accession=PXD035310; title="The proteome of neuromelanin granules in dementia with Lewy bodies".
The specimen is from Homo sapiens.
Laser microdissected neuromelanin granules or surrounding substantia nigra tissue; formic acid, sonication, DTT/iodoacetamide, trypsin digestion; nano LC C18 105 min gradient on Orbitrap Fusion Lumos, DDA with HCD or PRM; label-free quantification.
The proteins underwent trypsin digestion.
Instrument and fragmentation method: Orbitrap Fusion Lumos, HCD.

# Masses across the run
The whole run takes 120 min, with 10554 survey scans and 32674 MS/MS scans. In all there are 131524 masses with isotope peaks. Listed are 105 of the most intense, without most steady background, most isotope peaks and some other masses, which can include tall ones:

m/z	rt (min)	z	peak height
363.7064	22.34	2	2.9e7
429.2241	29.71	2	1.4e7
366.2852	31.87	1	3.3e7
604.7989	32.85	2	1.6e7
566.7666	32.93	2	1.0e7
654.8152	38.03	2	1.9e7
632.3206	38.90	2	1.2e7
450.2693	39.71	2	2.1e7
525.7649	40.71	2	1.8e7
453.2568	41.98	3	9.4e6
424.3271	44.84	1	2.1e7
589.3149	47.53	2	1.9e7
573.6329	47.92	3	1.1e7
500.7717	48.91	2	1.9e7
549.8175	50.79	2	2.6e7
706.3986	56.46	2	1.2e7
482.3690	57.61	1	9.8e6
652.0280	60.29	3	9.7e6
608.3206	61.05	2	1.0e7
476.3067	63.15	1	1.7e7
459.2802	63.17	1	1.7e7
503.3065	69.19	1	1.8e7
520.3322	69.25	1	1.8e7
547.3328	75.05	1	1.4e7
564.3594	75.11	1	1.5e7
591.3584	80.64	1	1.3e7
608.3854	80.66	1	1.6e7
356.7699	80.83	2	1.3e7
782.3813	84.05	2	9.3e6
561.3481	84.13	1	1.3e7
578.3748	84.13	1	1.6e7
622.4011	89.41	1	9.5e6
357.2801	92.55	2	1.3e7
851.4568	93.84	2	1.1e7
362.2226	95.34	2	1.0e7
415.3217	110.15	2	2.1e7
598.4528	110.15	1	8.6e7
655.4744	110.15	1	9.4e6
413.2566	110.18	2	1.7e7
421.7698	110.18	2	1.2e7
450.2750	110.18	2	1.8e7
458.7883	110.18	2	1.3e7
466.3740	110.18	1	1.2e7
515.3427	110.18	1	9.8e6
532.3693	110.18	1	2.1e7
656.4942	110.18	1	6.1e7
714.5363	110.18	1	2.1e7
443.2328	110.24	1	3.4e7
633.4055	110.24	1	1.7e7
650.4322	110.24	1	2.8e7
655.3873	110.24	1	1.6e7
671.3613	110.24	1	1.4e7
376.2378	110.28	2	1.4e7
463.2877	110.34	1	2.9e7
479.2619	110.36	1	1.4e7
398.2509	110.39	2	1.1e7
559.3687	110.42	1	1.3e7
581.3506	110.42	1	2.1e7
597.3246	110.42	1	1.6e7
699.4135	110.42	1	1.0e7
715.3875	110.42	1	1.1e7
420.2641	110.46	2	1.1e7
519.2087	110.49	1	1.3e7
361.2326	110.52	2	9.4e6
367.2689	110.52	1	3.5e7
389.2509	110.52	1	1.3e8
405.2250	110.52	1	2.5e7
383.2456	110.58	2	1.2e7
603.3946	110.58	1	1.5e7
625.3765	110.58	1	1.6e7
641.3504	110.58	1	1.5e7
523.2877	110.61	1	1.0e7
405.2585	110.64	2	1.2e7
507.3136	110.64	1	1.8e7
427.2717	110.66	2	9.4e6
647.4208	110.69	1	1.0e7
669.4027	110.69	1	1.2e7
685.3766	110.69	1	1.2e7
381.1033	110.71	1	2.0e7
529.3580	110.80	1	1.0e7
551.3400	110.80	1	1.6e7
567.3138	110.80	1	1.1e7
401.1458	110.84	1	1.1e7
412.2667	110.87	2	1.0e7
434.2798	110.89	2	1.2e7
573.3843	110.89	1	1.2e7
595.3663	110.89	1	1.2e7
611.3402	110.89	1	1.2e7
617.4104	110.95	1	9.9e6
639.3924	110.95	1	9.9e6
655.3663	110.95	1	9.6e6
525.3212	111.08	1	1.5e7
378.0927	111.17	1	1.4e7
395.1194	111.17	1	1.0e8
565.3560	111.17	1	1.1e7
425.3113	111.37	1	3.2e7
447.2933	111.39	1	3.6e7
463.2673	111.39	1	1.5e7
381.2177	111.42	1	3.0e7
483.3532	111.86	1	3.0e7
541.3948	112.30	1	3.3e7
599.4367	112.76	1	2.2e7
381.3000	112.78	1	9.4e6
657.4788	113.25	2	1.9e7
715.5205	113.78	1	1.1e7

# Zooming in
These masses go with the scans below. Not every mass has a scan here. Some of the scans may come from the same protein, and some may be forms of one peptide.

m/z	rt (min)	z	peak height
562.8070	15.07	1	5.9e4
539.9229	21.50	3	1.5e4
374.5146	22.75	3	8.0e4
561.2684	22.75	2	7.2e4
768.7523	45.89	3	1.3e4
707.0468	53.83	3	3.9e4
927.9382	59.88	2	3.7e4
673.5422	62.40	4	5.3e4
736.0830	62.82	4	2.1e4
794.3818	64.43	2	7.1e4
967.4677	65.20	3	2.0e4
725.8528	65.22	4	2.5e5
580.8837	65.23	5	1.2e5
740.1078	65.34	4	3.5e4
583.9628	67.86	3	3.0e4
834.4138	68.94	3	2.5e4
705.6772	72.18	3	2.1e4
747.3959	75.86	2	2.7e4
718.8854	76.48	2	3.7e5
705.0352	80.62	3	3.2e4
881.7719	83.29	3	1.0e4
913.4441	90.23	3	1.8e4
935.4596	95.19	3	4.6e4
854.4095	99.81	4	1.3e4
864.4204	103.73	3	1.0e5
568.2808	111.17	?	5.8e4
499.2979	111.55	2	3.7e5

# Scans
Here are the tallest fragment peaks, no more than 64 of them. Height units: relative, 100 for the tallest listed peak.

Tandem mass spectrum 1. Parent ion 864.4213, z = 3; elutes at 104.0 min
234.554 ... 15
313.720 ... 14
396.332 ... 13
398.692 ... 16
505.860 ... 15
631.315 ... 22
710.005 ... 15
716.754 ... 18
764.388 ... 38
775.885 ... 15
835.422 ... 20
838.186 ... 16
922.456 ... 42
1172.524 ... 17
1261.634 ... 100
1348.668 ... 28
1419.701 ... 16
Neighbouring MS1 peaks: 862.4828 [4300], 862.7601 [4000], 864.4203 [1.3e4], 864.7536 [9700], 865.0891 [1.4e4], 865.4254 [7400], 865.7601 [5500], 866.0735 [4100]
Top hit: LSLESEGAGEGAAASPELSALEEAFR - weak
Ion assignments:
631.315: y11(2+)
764.388: y6
835.422: y7
922.456: y8
1172.524: b13
1261.634: y11
1348.668: y12
1419.701: y13

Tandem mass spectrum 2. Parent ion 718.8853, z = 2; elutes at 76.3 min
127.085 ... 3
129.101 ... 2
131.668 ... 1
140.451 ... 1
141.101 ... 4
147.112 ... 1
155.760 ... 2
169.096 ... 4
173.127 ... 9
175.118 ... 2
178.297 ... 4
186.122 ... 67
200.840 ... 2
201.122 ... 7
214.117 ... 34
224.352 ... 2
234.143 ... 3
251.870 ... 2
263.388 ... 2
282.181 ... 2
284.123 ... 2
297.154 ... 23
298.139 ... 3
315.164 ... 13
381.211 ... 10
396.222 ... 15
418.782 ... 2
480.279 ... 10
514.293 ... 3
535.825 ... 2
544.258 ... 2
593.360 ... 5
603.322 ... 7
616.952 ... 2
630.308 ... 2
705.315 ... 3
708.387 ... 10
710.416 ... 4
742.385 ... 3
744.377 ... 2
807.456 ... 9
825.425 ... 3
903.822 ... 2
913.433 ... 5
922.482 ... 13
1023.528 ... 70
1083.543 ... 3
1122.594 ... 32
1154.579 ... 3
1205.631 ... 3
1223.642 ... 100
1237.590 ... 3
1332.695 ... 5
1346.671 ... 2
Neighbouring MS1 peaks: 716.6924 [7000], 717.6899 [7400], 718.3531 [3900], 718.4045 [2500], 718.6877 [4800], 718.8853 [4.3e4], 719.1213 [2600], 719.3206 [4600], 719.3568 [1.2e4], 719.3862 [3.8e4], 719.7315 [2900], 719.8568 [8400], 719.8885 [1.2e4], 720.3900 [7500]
Top hit: NVTVTDVDIVFSK - very strong
Ion assignments:
129.101: y1-18
147.112: y1
173.127: internal-VT-28
186.122: a2
201.122: internal-VT
214.117: b2
234.143: y2
297.154: b3-18
298.139: b3-17
315.164: b3
381.211: y3
396.222: b4-18
480.279: y4
593.360: y5
603.322: y11-18(2+)
630.308: b6
708.387: y6
807.456: y7
922.482: y8
1023.528: y9
1122.594: y10
1205.631: y11-18
1223.642: y11

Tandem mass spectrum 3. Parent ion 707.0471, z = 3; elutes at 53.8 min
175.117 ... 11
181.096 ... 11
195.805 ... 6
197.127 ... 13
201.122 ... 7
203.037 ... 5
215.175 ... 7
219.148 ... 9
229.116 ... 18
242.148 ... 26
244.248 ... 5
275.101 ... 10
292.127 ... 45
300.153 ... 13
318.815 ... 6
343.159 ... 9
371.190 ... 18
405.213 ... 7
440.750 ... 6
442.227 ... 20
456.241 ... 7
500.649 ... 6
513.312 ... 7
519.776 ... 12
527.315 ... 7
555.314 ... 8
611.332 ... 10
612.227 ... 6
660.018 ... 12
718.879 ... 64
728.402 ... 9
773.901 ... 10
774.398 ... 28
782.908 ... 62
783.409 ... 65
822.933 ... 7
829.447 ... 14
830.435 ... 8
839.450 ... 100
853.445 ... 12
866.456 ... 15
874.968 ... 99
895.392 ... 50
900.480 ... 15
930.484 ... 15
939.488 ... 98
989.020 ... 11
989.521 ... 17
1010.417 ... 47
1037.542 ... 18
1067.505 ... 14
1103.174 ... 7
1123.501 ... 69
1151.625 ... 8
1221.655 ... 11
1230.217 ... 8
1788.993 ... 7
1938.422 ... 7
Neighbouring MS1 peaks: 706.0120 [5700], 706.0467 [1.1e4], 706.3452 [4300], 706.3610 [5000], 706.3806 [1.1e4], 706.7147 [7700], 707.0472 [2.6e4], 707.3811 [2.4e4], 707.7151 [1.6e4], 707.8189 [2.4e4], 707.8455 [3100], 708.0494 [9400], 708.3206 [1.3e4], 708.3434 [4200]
Top hit: AAVEALQSQALHATSQQPLR - very strong
Ion assignments:
175.117: y1
201.122: internal-VE-28
229.116: internal-VE
242.148: b3
300.153: internal-AVE
371.190: b4
442.227: b5
513.312: y4
527.315: a6
555.314: b6
611.332: y11(2+)
718.879: y13(2+)
728.402: y6
773.901: y14-18(2+)
774.398: y14-17(2+)
782.908: y14(2+)
783.409: y14(2+) 13C
829.447: y7
839.450: y15(2+)
866.456: y16-17(2+)
874.968: y16(2+)
900.480: y8
930.484: y17-18(2+)
939.488: y17(2+)
989.020: y18(2+)
989.521: y18(2+) 13C
1037.542: y9
1221.655: y11
Further peaks fit a co-eluting peptide: YQIDPDAC(+57.02)FSAK/2 at m/z 707.82, with b2 292.127, b3 405.213, y8 895.392, y9 1010.417, y10 1123.501

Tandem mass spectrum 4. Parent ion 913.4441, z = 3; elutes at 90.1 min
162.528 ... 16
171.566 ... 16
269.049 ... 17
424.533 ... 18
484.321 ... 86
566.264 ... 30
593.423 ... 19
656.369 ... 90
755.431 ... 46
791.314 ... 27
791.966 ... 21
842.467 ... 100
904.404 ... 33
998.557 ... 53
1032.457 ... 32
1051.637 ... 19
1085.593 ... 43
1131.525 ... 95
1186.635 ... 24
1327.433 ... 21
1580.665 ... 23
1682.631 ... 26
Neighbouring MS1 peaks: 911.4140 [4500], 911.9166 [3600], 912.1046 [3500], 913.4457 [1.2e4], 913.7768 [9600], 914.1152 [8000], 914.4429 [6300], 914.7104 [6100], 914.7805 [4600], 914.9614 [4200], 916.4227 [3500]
Top hit: (+57.02)-LEGDM(+15.99)ATIQVYEETSGVSVGDPVLR - very weak; alternatively LEGD(+57.02)M(+15.99)ATIQVYEETSGVSVGDPVLR - very weak; alternatively LE(+57.02)GDM(+15.99)ATIQVYEETSGVSVGDPVLR - very weak
Too few site-determining ions to place the modification firmly.
Ion assignments (first sequence):
484.321: y4
656.369: y6
755.431: y7
791.314: b7
842.467: y8
904.404: b8
998.557: y10
1032.457: b9
1085.593: y11
1131.525: b10
1186.635: y12

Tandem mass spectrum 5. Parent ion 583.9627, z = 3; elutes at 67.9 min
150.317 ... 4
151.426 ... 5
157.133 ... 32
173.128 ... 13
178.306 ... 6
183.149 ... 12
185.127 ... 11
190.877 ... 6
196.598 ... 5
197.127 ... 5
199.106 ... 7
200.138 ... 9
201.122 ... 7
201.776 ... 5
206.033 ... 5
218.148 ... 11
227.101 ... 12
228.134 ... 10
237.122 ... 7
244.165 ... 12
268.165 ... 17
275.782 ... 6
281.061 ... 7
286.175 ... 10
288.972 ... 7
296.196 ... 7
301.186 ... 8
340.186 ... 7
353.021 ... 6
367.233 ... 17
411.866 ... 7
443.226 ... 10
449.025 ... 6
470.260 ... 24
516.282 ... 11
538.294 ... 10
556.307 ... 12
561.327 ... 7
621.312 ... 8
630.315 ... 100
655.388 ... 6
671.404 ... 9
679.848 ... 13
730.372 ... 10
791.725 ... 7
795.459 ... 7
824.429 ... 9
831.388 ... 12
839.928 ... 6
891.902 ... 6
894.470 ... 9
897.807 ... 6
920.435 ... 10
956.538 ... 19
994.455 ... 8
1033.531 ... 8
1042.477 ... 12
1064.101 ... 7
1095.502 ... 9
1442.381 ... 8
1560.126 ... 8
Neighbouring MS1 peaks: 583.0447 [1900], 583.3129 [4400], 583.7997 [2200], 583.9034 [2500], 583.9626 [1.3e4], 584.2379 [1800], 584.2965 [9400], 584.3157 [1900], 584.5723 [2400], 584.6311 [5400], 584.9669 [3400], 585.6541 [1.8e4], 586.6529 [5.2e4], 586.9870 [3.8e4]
Top hit: (+57.02)-GINTLVTYDM(+15.99)VPEPK - moderate
Ion assignments:
200.138: a2
228.134: b2
244.165: y2
443.226: b4
470.260: y4
538.294: b5-18
556.307: b5
831.388: y7
994.455: y8
1095.502: y9

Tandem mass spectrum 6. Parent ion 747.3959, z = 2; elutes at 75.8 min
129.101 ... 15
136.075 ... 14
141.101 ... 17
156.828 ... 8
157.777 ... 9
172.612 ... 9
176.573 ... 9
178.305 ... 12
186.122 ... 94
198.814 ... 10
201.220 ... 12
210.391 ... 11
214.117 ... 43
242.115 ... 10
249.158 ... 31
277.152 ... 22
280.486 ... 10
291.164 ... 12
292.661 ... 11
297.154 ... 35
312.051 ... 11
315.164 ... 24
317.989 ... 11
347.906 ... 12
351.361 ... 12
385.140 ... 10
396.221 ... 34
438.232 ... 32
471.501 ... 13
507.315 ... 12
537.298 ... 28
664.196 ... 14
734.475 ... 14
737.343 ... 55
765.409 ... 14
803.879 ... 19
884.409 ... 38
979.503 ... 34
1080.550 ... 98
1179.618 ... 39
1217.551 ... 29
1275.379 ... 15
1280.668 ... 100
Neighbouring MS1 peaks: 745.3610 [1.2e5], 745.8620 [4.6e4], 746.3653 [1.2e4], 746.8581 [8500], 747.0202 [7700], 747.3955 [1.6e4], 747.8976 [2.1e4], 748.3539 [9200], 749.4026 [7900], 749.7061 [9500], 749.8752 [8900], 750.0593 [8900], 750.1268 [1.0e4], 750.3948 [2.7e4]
Top hit: unidentified

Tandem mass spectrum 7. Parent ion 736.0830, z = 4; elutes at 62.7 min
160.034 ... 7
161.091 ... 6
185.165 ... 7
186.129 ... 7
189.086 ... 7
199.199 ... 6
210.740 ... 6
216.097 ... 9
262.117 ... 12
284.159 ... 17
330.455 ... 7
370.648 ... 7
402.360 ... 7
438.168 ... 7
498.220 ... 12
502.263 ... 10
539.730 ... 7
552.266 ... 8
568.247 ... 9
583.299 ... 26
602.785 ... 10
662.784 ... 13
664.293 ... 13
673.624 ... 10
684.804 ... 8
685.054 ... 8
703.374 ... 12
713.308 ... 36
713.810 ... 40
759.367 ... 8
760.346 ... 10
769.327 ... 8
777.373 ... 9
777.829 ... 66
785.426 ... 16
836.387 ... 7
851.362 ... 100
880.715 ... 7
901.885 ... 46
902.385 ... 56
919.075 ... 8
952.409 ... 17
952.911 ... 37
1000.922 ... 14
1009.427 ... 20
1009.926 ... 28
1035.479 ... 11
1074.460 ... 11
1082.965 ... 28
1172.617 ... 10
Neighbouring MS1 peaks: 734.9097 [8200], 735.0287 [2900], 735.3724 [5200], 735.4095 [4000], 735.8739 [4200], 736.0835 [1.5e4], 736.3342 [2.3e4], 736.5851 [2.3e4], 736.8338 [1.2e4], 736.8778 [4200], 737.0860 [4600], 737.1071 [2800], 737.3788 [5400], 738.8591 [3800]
Top hit: STLM(+15.99)NTLFNTTFETEEASHHEAC(+57.02)VR - very strong
Ion assignments:
161.091: a2
189.086: b2
216.097: internal-NT
262.117: internal-FN
284.159: b3-18
498.220: y8(2+)
662.784: y11(2+)
664.293: b6
713.308: y12(2+)
713.810: y12(2+) 13C
759.367: b7-18
760.346: b7-17
777.373: b7
777.829: y13(2+)
851.362: y14(2+)
880.715: y22(3+)
901.885: y15(2+)
902.385: y15(2+) 13C
952.409: y16(2+)
952.911: y16(2+) 13C
1000.922: y17-17(2+)
1009.427: y17(2+)
1009.926: y17(2+) 13C
1074.460: y18-17(2+)
1082.965: y18(2+)

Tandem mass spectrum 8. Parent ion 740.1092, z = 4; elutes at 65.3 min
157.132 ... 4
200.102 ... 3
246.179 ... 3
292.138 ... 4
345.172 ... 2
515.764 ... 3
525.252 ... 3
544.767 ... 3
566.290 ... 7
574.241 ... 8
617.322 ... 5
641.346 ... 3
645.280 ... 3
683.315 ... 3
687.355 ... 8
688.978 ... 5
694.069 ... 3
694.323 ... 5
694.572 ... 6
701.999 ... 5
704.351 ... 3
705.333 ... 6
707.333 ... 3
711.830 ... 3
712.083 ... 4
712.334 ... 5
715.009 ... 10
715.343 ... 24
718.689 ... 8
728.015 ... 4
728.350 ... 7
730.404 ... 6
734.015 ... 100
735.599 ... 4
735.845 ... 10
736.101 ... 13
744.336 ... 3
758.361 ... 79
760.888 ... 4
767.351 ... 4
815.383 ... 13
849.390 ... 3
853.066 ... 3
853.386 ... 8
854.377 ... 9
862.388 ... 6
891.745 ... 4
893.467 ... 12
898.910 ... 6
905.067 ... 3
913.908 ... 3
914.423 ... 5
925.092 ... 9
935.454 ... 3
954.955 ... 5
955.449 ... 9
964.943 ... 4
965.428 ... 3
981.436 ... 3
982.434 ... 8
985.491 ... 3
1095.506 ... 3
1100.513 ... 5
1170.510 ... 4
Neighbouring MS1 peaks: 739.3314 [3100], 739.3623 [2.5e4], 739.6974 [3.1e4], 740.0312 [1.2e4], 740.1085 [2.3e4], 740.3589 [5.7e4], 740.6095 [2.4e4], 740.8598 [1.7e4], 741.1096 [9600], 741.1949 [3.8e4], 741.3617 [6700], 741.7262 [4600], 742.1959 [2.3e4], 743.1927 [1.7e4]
Top hit: (+57.02)-LATDKNDPHLC(+57.02)DFIETHYLNEQVK - weak; alternatively LATDKNDPH(+57.02)LC(+57.02)DFIETHYLNEQVK - very weak
Too few site-determining ions to place the modification firmly.
Ion assignments (first sequence):
246.179: y2
345.172: internal-TDK
515.764: y8(2+)
525.252: b9(2+)
566.290: y9(2+)
617.322: y5
687.355: y11(2+)
688.978: b17(3+)
715.009: y17(3+)
715.343: y17(3+) 13C
730.404: y6
735.599: prec-18(4+)
735.845: prec-17(4+)
736.101: prec-17(4+) 13C
760.888: y12(2+)
815.383: b7
849.390: b14(2+)
893.467: y7
913.908: b15(2+)
954.955: y15(2+)
955.449: b16-18(2+)

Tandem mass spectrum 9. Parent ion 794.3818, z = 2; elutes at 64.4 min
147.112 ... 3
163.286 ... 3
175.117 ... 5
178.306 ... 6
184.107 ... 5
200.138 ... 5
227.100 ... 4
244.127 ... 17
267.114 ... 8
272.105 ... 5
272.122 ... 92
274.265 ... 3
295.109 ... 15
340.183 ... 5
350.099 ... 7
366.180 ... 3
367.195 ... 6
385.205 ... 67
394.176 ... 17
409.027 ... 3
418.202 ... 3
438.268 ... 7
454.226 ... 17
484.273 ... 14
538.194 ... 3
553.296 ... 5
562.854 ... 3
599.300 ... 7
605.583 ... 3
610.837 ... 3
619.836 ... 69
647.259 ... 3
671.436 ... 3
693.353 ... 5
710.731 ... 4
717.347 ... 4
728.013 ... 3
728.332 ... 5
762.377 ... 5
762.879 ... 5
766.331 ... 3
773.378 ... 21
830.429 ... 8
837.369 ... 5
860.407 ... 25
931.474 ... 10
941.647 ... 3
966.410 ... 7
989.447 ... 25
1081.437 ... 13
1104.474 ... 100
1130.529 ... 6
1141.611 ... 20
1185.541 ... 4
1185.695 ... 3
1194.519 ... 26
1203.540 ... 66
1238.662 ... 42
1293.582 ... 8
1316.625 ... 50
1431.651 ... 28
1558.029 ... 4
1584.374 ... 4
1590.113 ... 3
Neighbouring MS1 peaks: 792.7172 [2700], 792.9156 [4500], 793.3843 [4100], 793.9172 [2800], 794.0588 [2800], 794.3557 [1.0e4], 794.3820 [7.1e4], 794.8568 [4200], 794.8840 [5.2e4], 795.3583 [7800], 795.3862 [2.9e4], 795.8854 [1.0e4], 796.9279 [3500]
Top hit: (+57.02)-VDLVDESGYVSGYK - strong
Ion assignments:
147.112: y1
244.127: a2
272.122: b2
367.195: y3
385.205: b3
454.226: y4
484.273: b4
553.296: y5
599.300: b5
773.378: y7
860.407: y8
989.447: y9
1104.474: y10
1185.541: y11-18
1203.540: y11
1316.625: y12
1431.651: y13

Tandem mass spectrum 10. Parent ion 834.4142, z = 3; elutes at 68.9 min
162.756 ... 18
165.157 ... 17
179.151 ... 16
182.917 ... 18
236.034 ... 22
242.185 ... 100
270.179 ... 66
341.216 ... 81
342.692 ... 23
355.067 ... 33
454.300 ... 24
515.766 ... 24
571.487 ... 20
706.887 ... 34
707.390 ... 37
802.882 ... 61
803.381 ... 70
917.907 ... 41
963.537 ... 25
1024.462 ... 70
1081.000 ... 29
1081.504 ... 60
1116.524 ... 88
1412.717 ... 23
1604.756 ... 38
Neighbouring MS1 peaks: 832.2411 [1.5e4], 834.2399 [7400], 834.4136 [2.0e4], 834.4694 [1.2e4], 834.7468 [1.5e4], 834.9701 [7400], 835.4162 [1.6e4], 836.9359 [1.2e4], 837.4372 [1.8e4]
Top hit: (+57.02)-VIAINVDDPDAANYNDINDVKR - very weak
Ion assignments:
242.185: a2
270.179: b2
341.216: b3
454.300: b4
802.882: y14(2+)
803.381: y14(2+) 13C
917.907: y16(2+)
1024.462: y18(2+)
1081.000: y19(2+)
1081.504: y19(2+) 13C
1116.524: y20(2+)
1604.756: y14

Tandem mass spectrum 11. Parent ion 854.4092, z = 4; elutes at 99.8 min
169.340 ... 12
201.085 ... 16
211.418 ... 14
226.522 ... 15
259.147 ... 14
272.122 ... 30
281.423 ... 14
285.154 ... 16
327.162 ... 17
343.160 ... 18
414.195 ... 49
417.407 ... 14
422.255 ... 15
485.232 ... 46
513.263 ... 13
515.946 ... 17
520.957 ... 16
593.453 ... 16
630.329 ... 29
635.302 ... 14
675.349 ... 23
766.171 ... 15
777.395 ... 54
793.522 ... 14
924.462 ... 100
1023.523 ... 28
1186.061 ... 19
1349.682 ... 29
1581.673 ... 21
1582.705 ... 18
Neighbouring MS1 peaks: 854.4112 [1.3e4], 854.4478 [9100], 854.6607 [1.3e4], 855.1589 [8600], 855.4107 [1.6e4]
Top hit: AEAAAAPAAASGPNQM(+15.99)SFTFASPTQVFFNGANVR - moderate; alternatively AEAAAAPAAASGP(+15.99)NQMSFTFASPTQVFFNGANVR - very weak; alternatively AEAAAAP(+15.99)AAASGPNQMSFTFASPTQVFFNGANVR - very weak
Too few site-determining ions to place the modification firmly.
Ion assignments (first sequence):
201.085: b2
272.122: b3
285.154: internal-ANV
327.162: internal-PTQ
343.160: b4
414.195: b5
485.232: b6
630.329: y6
635.302: b8-18
675.349: y12(2+)
777.395: y7
924.462: y8
1023.523: y9
1349.682: y12

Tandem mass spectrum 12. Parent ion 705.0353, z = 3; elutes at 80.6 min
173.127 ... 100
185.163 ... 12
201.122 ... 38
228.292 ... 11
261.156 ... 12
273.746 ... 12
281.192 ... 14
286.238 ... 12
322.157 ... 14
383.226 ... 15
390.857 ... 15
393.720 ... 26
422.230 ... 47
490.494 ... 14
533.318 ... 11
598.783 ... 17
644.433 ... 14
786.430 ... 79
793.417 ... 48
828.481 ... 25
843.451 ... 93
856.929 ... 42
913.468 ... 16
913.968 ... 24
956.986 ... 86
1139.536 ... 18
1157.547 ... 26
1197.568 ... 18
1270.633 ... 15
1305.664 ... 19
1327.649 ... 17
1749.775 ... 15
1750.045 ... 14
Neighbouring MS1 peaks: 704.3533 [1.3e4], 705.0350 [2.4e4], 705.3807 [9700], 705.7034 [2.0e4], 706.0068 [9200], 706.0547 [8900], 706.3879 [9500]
Top hit: SLSLGGHVGFDSLPD(+57.02)QLVSK - very weak
Ion assignments:
173.127: a2
201.122: b2
383.226: b4-18
422.230: y7(2+)
843.451: y7
856.929: y16(2+)
913.468: y17(2+)
913.968: y17(2+) 13C
956.986: y18(2+)
1139.536: b12-18
1157.547: b12
1270.633: b13
1305.664: y11

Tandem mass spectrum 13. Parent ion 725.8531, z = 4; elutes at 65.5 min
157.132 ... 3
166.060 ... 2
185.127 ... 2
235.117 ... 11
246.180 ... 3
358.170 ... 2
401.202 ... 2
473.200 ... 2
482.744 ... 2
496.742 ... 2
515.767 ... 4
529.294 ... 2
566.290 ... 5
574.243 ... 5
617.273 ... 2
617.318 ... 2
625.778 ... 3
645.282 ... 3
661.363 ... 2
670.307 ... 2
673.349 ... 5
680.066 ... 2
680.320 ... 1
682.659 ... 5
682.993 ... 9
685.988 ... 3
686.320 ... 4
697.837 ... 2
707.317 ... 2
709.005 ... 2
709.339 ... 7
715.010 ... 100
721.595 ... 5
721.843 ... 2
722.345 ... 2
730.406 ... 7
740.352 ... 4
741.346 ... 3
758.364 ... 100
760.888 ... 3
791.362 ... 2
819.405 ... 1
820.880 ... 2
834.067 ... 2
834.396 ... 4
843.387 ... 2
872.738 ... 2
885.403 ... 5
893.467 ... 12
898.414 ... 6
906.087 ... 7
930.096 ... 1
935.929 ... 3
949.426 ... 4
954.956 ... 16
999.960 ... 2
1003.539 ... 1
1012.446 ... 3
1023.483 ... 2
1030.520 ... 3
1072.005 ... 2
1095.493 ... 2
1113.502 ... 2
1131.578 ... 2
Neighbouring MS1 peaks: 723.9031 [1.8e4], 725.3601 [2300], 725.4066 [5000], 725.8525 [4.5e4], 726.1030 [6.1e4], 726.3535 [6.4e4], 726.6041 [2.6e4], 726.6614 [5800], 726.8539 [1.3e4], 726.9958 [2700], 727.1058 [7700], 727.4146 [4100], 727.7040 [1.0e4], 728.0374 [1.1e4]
Top hit: LATDKNDPHLC(+57.02)DFIETHYLNEQVK - very strong
Ion assignments:
157.132: a2
185.127: b2
235.117: internal-PH
246.180: y2
358.170: internal-DKN
401.202: b4
496.742: b9(2+)
515.767: y8(2+)
529.294: b5
566.290: y9(2+)
617.318: y5
682.659: y16(3+)
682.993: y16(3+) 13C
715.010: y17(3+)
721.595: prec-17(4+)
721.843: prec-17(4+) 13C
730.406: y6
740.352: b7-18
741.346: b7-17
758.364: b7
760.888: y12(2+)
791.362: y19(3+)
820.880: b14(2+)
834.067: y20(3+)
834.396: y20(3+) 13C
885.403: b15(2+)
893.467: y7
898.414: y14(2+)
906.087: y22(3+)
935.929: b16(2+)
954.956: y15(2+)
1023.483: y16(2+)
1030.520: y8
1072.005: y17(2+)
1131.578: y9

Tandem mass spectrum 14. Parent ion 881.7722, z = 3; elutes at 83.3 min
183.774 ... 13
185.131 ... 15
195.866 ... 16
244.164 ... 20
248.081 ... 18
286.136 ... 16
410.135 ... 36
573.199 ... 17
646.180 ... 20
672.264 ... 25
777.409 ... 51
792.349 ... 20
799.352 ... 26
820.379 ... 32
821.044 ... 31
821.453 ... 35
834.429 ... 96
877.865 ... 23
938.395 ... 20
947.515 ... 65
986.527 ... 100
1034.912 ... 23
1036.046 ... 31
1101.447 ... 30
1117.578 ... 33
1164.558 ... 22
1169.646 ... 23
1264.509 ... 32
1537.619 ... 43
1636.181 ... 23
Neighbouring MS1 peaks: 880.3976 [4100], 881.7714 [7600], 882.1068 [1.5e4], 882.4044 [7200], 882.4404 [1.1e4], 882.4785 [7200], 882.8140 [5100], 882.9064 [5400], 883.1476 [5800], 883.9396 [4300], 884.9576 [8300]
Top hit: DFM(+15.99)YVSQDPKDQLLLGPTYATPK - strong
Ion assignments:
244.164: y2
410.135: b3
573.199: b4
672.264: b5
777.409: y7
792.349: b13(2+)
821.453: y15(2+)
834.429: y8
947.515: y9
986.527: y18(2+)
1036.046: y19(2+)
1117.578: y20(2+)

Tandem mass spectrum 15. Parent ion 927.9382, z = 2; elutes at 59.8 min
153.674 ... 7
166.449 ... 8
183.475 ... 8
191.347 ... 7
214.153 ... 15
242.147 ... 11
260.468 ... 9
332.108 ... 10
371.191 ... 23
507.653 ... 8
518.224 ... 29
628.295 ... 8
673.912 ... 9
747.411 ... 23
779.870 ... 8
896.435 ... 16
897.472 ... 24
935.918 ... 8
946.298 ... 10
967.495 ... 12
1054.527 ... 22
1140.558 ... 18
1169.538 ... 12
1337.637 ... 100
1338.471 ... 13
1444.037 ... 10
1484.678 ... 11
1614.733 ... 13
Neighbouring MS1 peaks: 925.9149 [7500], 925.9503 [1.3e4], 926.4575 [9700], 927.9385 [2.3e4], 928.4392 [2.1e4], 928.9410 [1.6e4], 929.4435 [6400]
Top hit: (+57.02)-LAEM(+15.99)PADSGYPAYLGAR - weak
Ion assignments:
214.153: a2
242.147: b2
371.191: b3
518.224: b4
747.411: y7
967.495: y9
1054.527: y10
1337.637: y13
1484.678: y14

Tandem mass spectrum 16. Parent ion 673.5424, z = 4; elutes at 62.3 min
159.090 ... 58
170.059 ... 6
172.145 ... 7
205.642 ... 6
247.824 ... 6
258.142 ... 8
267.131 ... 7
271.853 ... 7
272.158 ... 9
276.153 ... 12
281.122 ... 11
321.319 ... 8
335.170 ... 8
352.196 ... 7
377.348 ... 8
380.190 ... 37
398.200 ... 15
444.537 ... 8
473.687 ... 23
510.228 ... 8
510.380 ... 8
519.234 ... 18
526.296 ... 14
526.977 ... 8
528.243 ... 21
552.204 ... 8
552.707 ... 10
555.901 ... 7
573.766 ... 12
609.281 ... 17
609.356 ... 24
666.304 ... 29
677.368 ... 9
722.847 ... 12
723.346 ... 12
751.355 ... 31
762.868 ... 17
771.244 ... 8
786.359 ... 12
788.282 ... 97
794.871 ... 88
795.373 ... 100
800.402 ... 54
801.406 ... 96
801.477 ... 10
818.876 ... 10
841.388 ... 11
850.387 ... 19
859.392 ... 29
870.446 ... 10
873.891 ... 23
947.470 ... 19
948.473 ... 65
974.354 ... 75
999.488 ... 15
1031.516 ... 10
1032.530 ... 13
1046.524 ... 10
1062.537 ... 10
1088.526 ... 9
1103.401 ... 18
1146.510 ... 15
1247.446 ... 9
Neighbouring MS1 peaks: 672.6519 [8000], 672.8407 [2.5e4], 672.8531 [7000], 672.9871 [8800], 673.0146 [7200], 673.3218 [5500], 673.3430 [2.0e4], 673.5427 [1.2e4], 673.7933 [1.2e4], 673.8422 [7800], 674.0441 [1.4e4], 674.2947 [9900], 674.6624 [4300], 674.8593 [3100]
Top hit: (+57.02)-KPDC(+57.02)DDWESGLNAM(+15.99)EC(+57.02)ALHLEK - weak; alternatively K(+57.02)PDC(+57.02)DDWESGLNAM(+15.99)EC(+57.02)ALHLEK - very weak; alternatively KPD(+57.02)C(+57.02)DDWESGLNAM(+15.99)EC(+57.02)ALHLEK - very weak
Too few site-determining ions to place the modification firmly.
Ion assignments (first sequence):
159.090: W immonium
258.142: y2-18
276.153: y2
380.190: b3-18
398.200: b3
444.537: y11(3+)
526.296: y4
552.204: b8(2+)
552.707: b8(2+) 13C
573.766: y9(2+)
609.281: y10(2+)
666.304: y11(2+)
722.847: y12(2+)
723.346: y12(2+) 13C
751.355: y13(2+)
762.868: y14-64(2+)
786.359: y14-17(2+)
788.282: b6
794.871: y14(2+)
795.373: y14(2+) 13C
850.387: y15-18(2+)
859.392: y15(2+)
870.446: y7
974.354: b7
999.488: y8
1103.401: b8
1146.510: y9
1247.446: b10

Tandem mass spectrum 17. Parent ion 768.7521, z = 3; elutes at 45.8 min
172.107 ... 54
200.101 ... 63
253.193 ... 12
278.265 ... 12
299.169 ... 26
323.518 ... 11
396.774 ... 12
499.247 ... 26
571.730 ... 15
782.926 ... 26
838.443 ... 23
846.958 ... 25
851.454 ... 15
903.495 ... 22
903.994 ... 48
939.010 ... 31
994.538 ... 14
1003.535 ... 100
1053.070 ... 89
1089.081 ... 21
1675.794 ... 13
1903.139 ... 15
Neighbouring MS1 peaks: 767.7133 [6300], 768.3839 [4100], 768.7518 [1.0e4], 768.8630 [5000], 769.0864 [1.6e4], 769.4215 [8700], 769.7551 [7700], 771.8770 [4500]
Top hit: (+57.02)-AAVEALQSQALHATSQQPLRK - very weak
Ion assignments:
172.107: a2
200.101: b2
299.169: b3
499.247: b5
782.926: y14(2+)
838.443: y15-17(2+)
846.958: y15(2+)
903.495: y16(2+)
939.010: y17(2+)
994.538: y18-18(2+)
1003.535: y18(2+)
1053.070: y19(2+)

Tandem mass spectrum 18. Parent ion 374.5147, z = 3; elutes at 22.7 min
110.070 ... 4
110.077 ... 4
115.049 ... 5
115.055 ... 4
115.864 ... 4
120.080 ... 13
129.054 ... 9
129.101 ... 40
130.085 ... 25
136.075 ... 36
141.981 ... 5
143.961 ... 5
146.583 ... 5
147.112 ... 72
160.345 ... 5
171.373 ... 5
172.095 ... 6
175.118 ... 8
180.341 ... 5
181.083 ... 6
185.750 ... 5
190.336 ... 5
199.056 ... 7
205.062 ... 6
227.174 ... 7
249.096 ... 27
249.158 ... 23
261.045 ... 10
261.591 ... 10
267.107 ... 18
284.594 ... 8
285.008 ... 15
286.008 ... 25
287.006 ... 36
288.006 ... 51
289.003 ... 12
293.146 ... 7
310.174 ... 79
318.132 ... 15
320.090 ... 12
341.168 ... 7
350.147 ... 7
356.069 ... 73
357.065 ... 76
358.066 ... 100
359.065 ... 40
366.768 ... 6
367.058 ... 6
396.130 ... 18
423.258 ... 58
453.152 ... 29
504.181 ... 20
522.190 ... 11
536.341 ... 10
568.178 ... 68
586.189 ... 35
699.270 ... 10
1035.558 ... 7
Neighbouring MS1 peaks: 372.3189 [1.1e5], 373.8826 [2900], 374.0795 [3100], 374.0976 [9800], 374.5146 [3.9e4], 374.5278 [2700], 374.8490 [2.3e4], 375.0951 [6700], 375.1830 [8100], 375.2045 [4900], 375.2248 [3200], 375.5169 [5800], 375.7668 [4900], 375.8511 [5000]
Top hit: EHM(+15.99)GDILYK - very strong
Ion assignments:
110.070: H immonium
129.101: y1-18
130.085: y1-17
136.075: Y immonium
147.112: y1
205.062: internal-M(+15.99)G
227.174: internal-IL
249.096: b2-18
267.107: b2
284.594: b5-18(2+)
293.146: y2-17
310.174: y2
320.090: internal-M(+15.99)GD
396.130: b3-18
423.258: y3
453.152: b4-18
522.190: b5-64
536.341: y4
568.178: b5-18
586.189: b5
699.270: b6

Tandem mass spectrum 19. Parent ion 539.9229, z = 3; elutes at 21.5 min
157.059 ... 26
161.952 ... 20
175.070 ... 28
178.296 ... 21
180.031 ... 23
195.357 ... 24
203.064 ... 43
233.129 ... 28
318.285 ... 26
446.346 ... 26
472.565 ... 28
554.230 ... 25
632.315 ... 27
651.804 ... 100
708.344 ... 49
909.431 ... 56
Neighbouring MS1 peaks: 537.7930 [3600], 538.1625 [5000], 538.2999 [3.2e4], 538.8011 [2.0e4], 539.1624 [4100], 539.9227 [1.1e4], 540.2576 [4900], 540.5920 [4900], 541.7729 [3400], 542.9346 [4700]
Top hit: SDIGAHQPGM(+15.99)SLSSSK - weak
Ion assignments:
175.070: a2
203.064: b2
651.804: y13(2+)
708.344: y14(2+)
909.431: y9

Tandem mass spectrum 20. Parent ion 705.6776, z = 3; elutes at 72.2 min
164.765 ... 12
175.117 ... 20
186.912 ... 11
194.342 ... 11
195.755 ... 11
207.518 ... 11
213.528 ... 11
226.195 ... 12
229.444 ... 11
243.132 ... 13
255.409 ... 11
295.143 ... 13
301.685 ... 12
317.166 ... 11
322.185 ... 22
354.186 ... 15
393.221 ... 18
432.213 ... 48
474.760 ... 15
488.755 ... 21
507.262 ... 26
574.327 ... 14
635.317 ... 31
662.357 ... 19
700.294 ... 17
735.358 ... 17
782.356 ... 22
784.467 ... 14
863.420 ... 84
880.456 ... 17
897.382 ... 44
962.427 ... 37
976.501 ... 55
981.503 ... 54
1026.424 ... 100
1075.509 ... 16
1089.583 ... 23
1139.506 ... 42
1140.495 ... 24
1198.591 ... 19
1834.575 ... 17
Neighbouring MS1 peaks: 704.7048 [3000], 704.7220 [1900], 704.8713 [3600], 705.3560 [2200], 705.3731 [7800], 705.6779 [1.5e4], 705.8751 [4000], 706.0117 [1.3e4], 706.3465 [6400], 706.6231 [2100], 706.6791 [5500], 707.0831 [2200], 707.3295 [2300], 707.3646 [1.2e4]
Top hit: (+57.02)-IKSDYAQLLEDM(+15.99)QNAFR - weak; alternatively IK(+57.02)SDYAQLLEDM(+15.99)QNAFR - very weak; alternatively IKSD(+57.02)YAQLLEDM(+15.99)QNAFR - very weak
Too few site-determining ions to place the modification firmly.
Ion assignments (first sequence):
175.117: y1
243.132: internal-LE
322.185: y2
393.221: y3
432.213: b7(2+)
488.755: b8(2+)
507.262: y4
635.317: y5
735.358: b6
782.356: y6
863.420: b7
897.382: y7
962.427: b16-17(2+)
976.501: b8
1026.424: y8
1075.509: y9-64
1089.583: b9
1139.506: y9

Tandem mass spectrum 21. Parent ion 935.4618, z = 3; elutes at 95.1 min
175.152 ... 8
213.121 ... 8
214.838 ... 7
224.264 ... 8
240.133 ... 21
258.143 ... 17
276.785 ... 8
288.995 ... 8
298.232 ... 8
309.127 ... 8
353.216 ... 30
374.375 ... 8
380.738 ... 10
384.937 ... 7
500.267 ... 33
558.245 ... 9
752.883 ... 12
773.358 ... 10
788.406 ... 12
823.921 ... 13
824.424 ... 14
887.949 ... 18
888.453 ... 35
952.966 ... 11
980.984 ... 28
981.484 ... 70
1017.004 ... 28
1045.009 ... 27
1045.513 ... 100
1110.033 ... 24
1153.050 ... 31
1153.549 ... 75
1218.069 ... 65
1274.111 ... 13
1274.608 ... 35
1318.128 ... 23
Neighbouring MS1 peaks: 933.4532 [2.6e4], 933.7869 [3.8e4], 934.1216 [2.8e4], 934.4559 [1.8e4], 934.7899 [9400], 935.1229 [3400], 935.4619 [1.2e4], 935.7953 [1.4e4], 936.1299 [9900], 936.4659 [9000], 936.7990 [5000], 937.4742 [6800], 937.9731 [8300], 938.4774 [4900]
Top hit: (+57.02)-LSLESEGAGEGAAASPELSALEEAFRR - weak
Ion assignments:
240.133: b2-18
258.143: b2
353.216: b3-18
500.267: b4
752.883: y13(2+)
773.358: b7
788.406: y14(2+)
823.921: y15(2+)
824.424: y15(2+) 13C
887.949: y17(2+)
888.453: y17(2+) 13C
980.984: y19(2+)
1045.009: y21(2+)
1153.050: y23(2+)
1153.549: y23(2+) 13C
1274.111: y25(2+)
1274.608: y25(2+) 13C

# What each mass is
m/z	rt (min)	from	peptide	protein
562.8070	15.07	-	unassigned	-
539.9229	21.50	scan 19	SDIGAHQPGM(+15.99)SLSSSK (uncertain)	SEPTIN8, if the peptide is right
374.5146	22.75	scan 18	EHM(+15.99)GDILYK	ATP6V1A
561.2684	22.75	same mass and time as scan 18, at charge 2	EHM(+15.99)GDILYK	ATP6V1A
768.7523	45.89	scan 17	(+57.02)-AAVEALQSQALHATSQQPLRK (only a guess)	SEPTIN8, if the peptide is right
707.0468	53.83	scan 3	AAVEALQSQALHATSQQPLR	SEPTIN8
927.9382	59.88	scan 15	(+57.02)-LAEM(+15.99)PADSGYPAYLGAR (only a guess)	ATP6V1A, if the peptide is right
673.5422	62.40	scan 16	(+57.02)-KPDC(+57.02)DDWESGLNAM(+15.99)EC(+57.02)ALHLEK (only a guess)	FTH1, if the peptide is right
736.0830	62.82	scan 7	STLM(+15.99)NTLFNTTFETEEASHHEAC(+57.02)VR	SEPTIN8
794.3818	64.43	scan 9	(+57.02)-VDLVDESGYVSGYK	TPPP
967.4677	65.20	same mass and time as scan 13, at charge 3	LATDKNDPHLC(+57.02)DFIETHYLNEQVK	FTH1
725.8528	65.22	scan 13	LATDKNDPHLC(+57.02)DFIETHYLNEQVK	FTH1
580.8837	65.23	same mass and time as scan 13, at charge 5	LATDKNDPHLC(+57.02)DFIETHYLNEQVK	FTH1
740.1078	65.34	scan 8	(+57.02)-LATDKNDPHLC(+57.02)DFIETHYLNEQVK (uncertain)	FTH1, if the peptide is right
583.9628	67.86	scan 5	(+57.02)-GINTLVTYDM(+15.99)VPEPK (uncertain)	COX5A, if the peptide is right
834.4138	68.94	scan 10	(+57.02)-VIAINVDDPDAANYNDINDVKR (only a guess)	PPA1, if the peptide is right
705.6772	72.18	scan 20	(+57.02)-IKSDYAQLLEDM(+15.99)QNAFR (only a guess)	ATP6V1A, if the peptide is right
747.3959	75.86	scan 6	unassigned	-
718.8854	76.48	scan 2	NVTVTDVDIVFSK	TPPP
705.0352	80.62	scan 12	SLSLGGHVGFDSLPD(+57.02)QLVSK (only a guess)	SEPTIN8, if the peptide is right
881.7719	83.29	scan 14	DFM(+15.99)YVSQDPKDQLLLGPTYATPK	HADHB
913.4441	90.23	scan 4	(+57.02)-LEGDM(+15.99)ATIQVYEETSGVSVGDPVLR (only a guess)	ATP6V1A, if the peptide is right
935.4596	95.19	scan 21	(+57.02)-LSLESEGAGEGAAASPELSALEEAFRR (only a guess)	TPPP, if the peptide is right
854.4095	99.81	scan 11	AEAAAAPAAASGPNQM(+15.99)SFTFASPTQVFFNGANVR (site uncertain)	ATP5F1D
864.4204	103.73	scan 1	LSLESEGAGEGAAASPELSALEEAFR (uncertain)	TPPP, if the peptide is right
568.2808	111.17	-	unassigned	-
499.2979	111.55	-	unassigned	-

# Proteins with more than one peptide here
- Scans 2 and 9: 2 peptides of Tubulin polymerization-promoting protein (TPPP, O94811). These scans cover residues 90-102 and 193-206 of its 219 residues. Scans 1 and 21 may belong here too.
- Scans 3 and 7: 2 peptides of Septin-8 (SEPTIN8, Q92599). These scans cover residues 58-82 and 403-422 of its 483 residues. Scans 12, 17 and 19 may belong here too.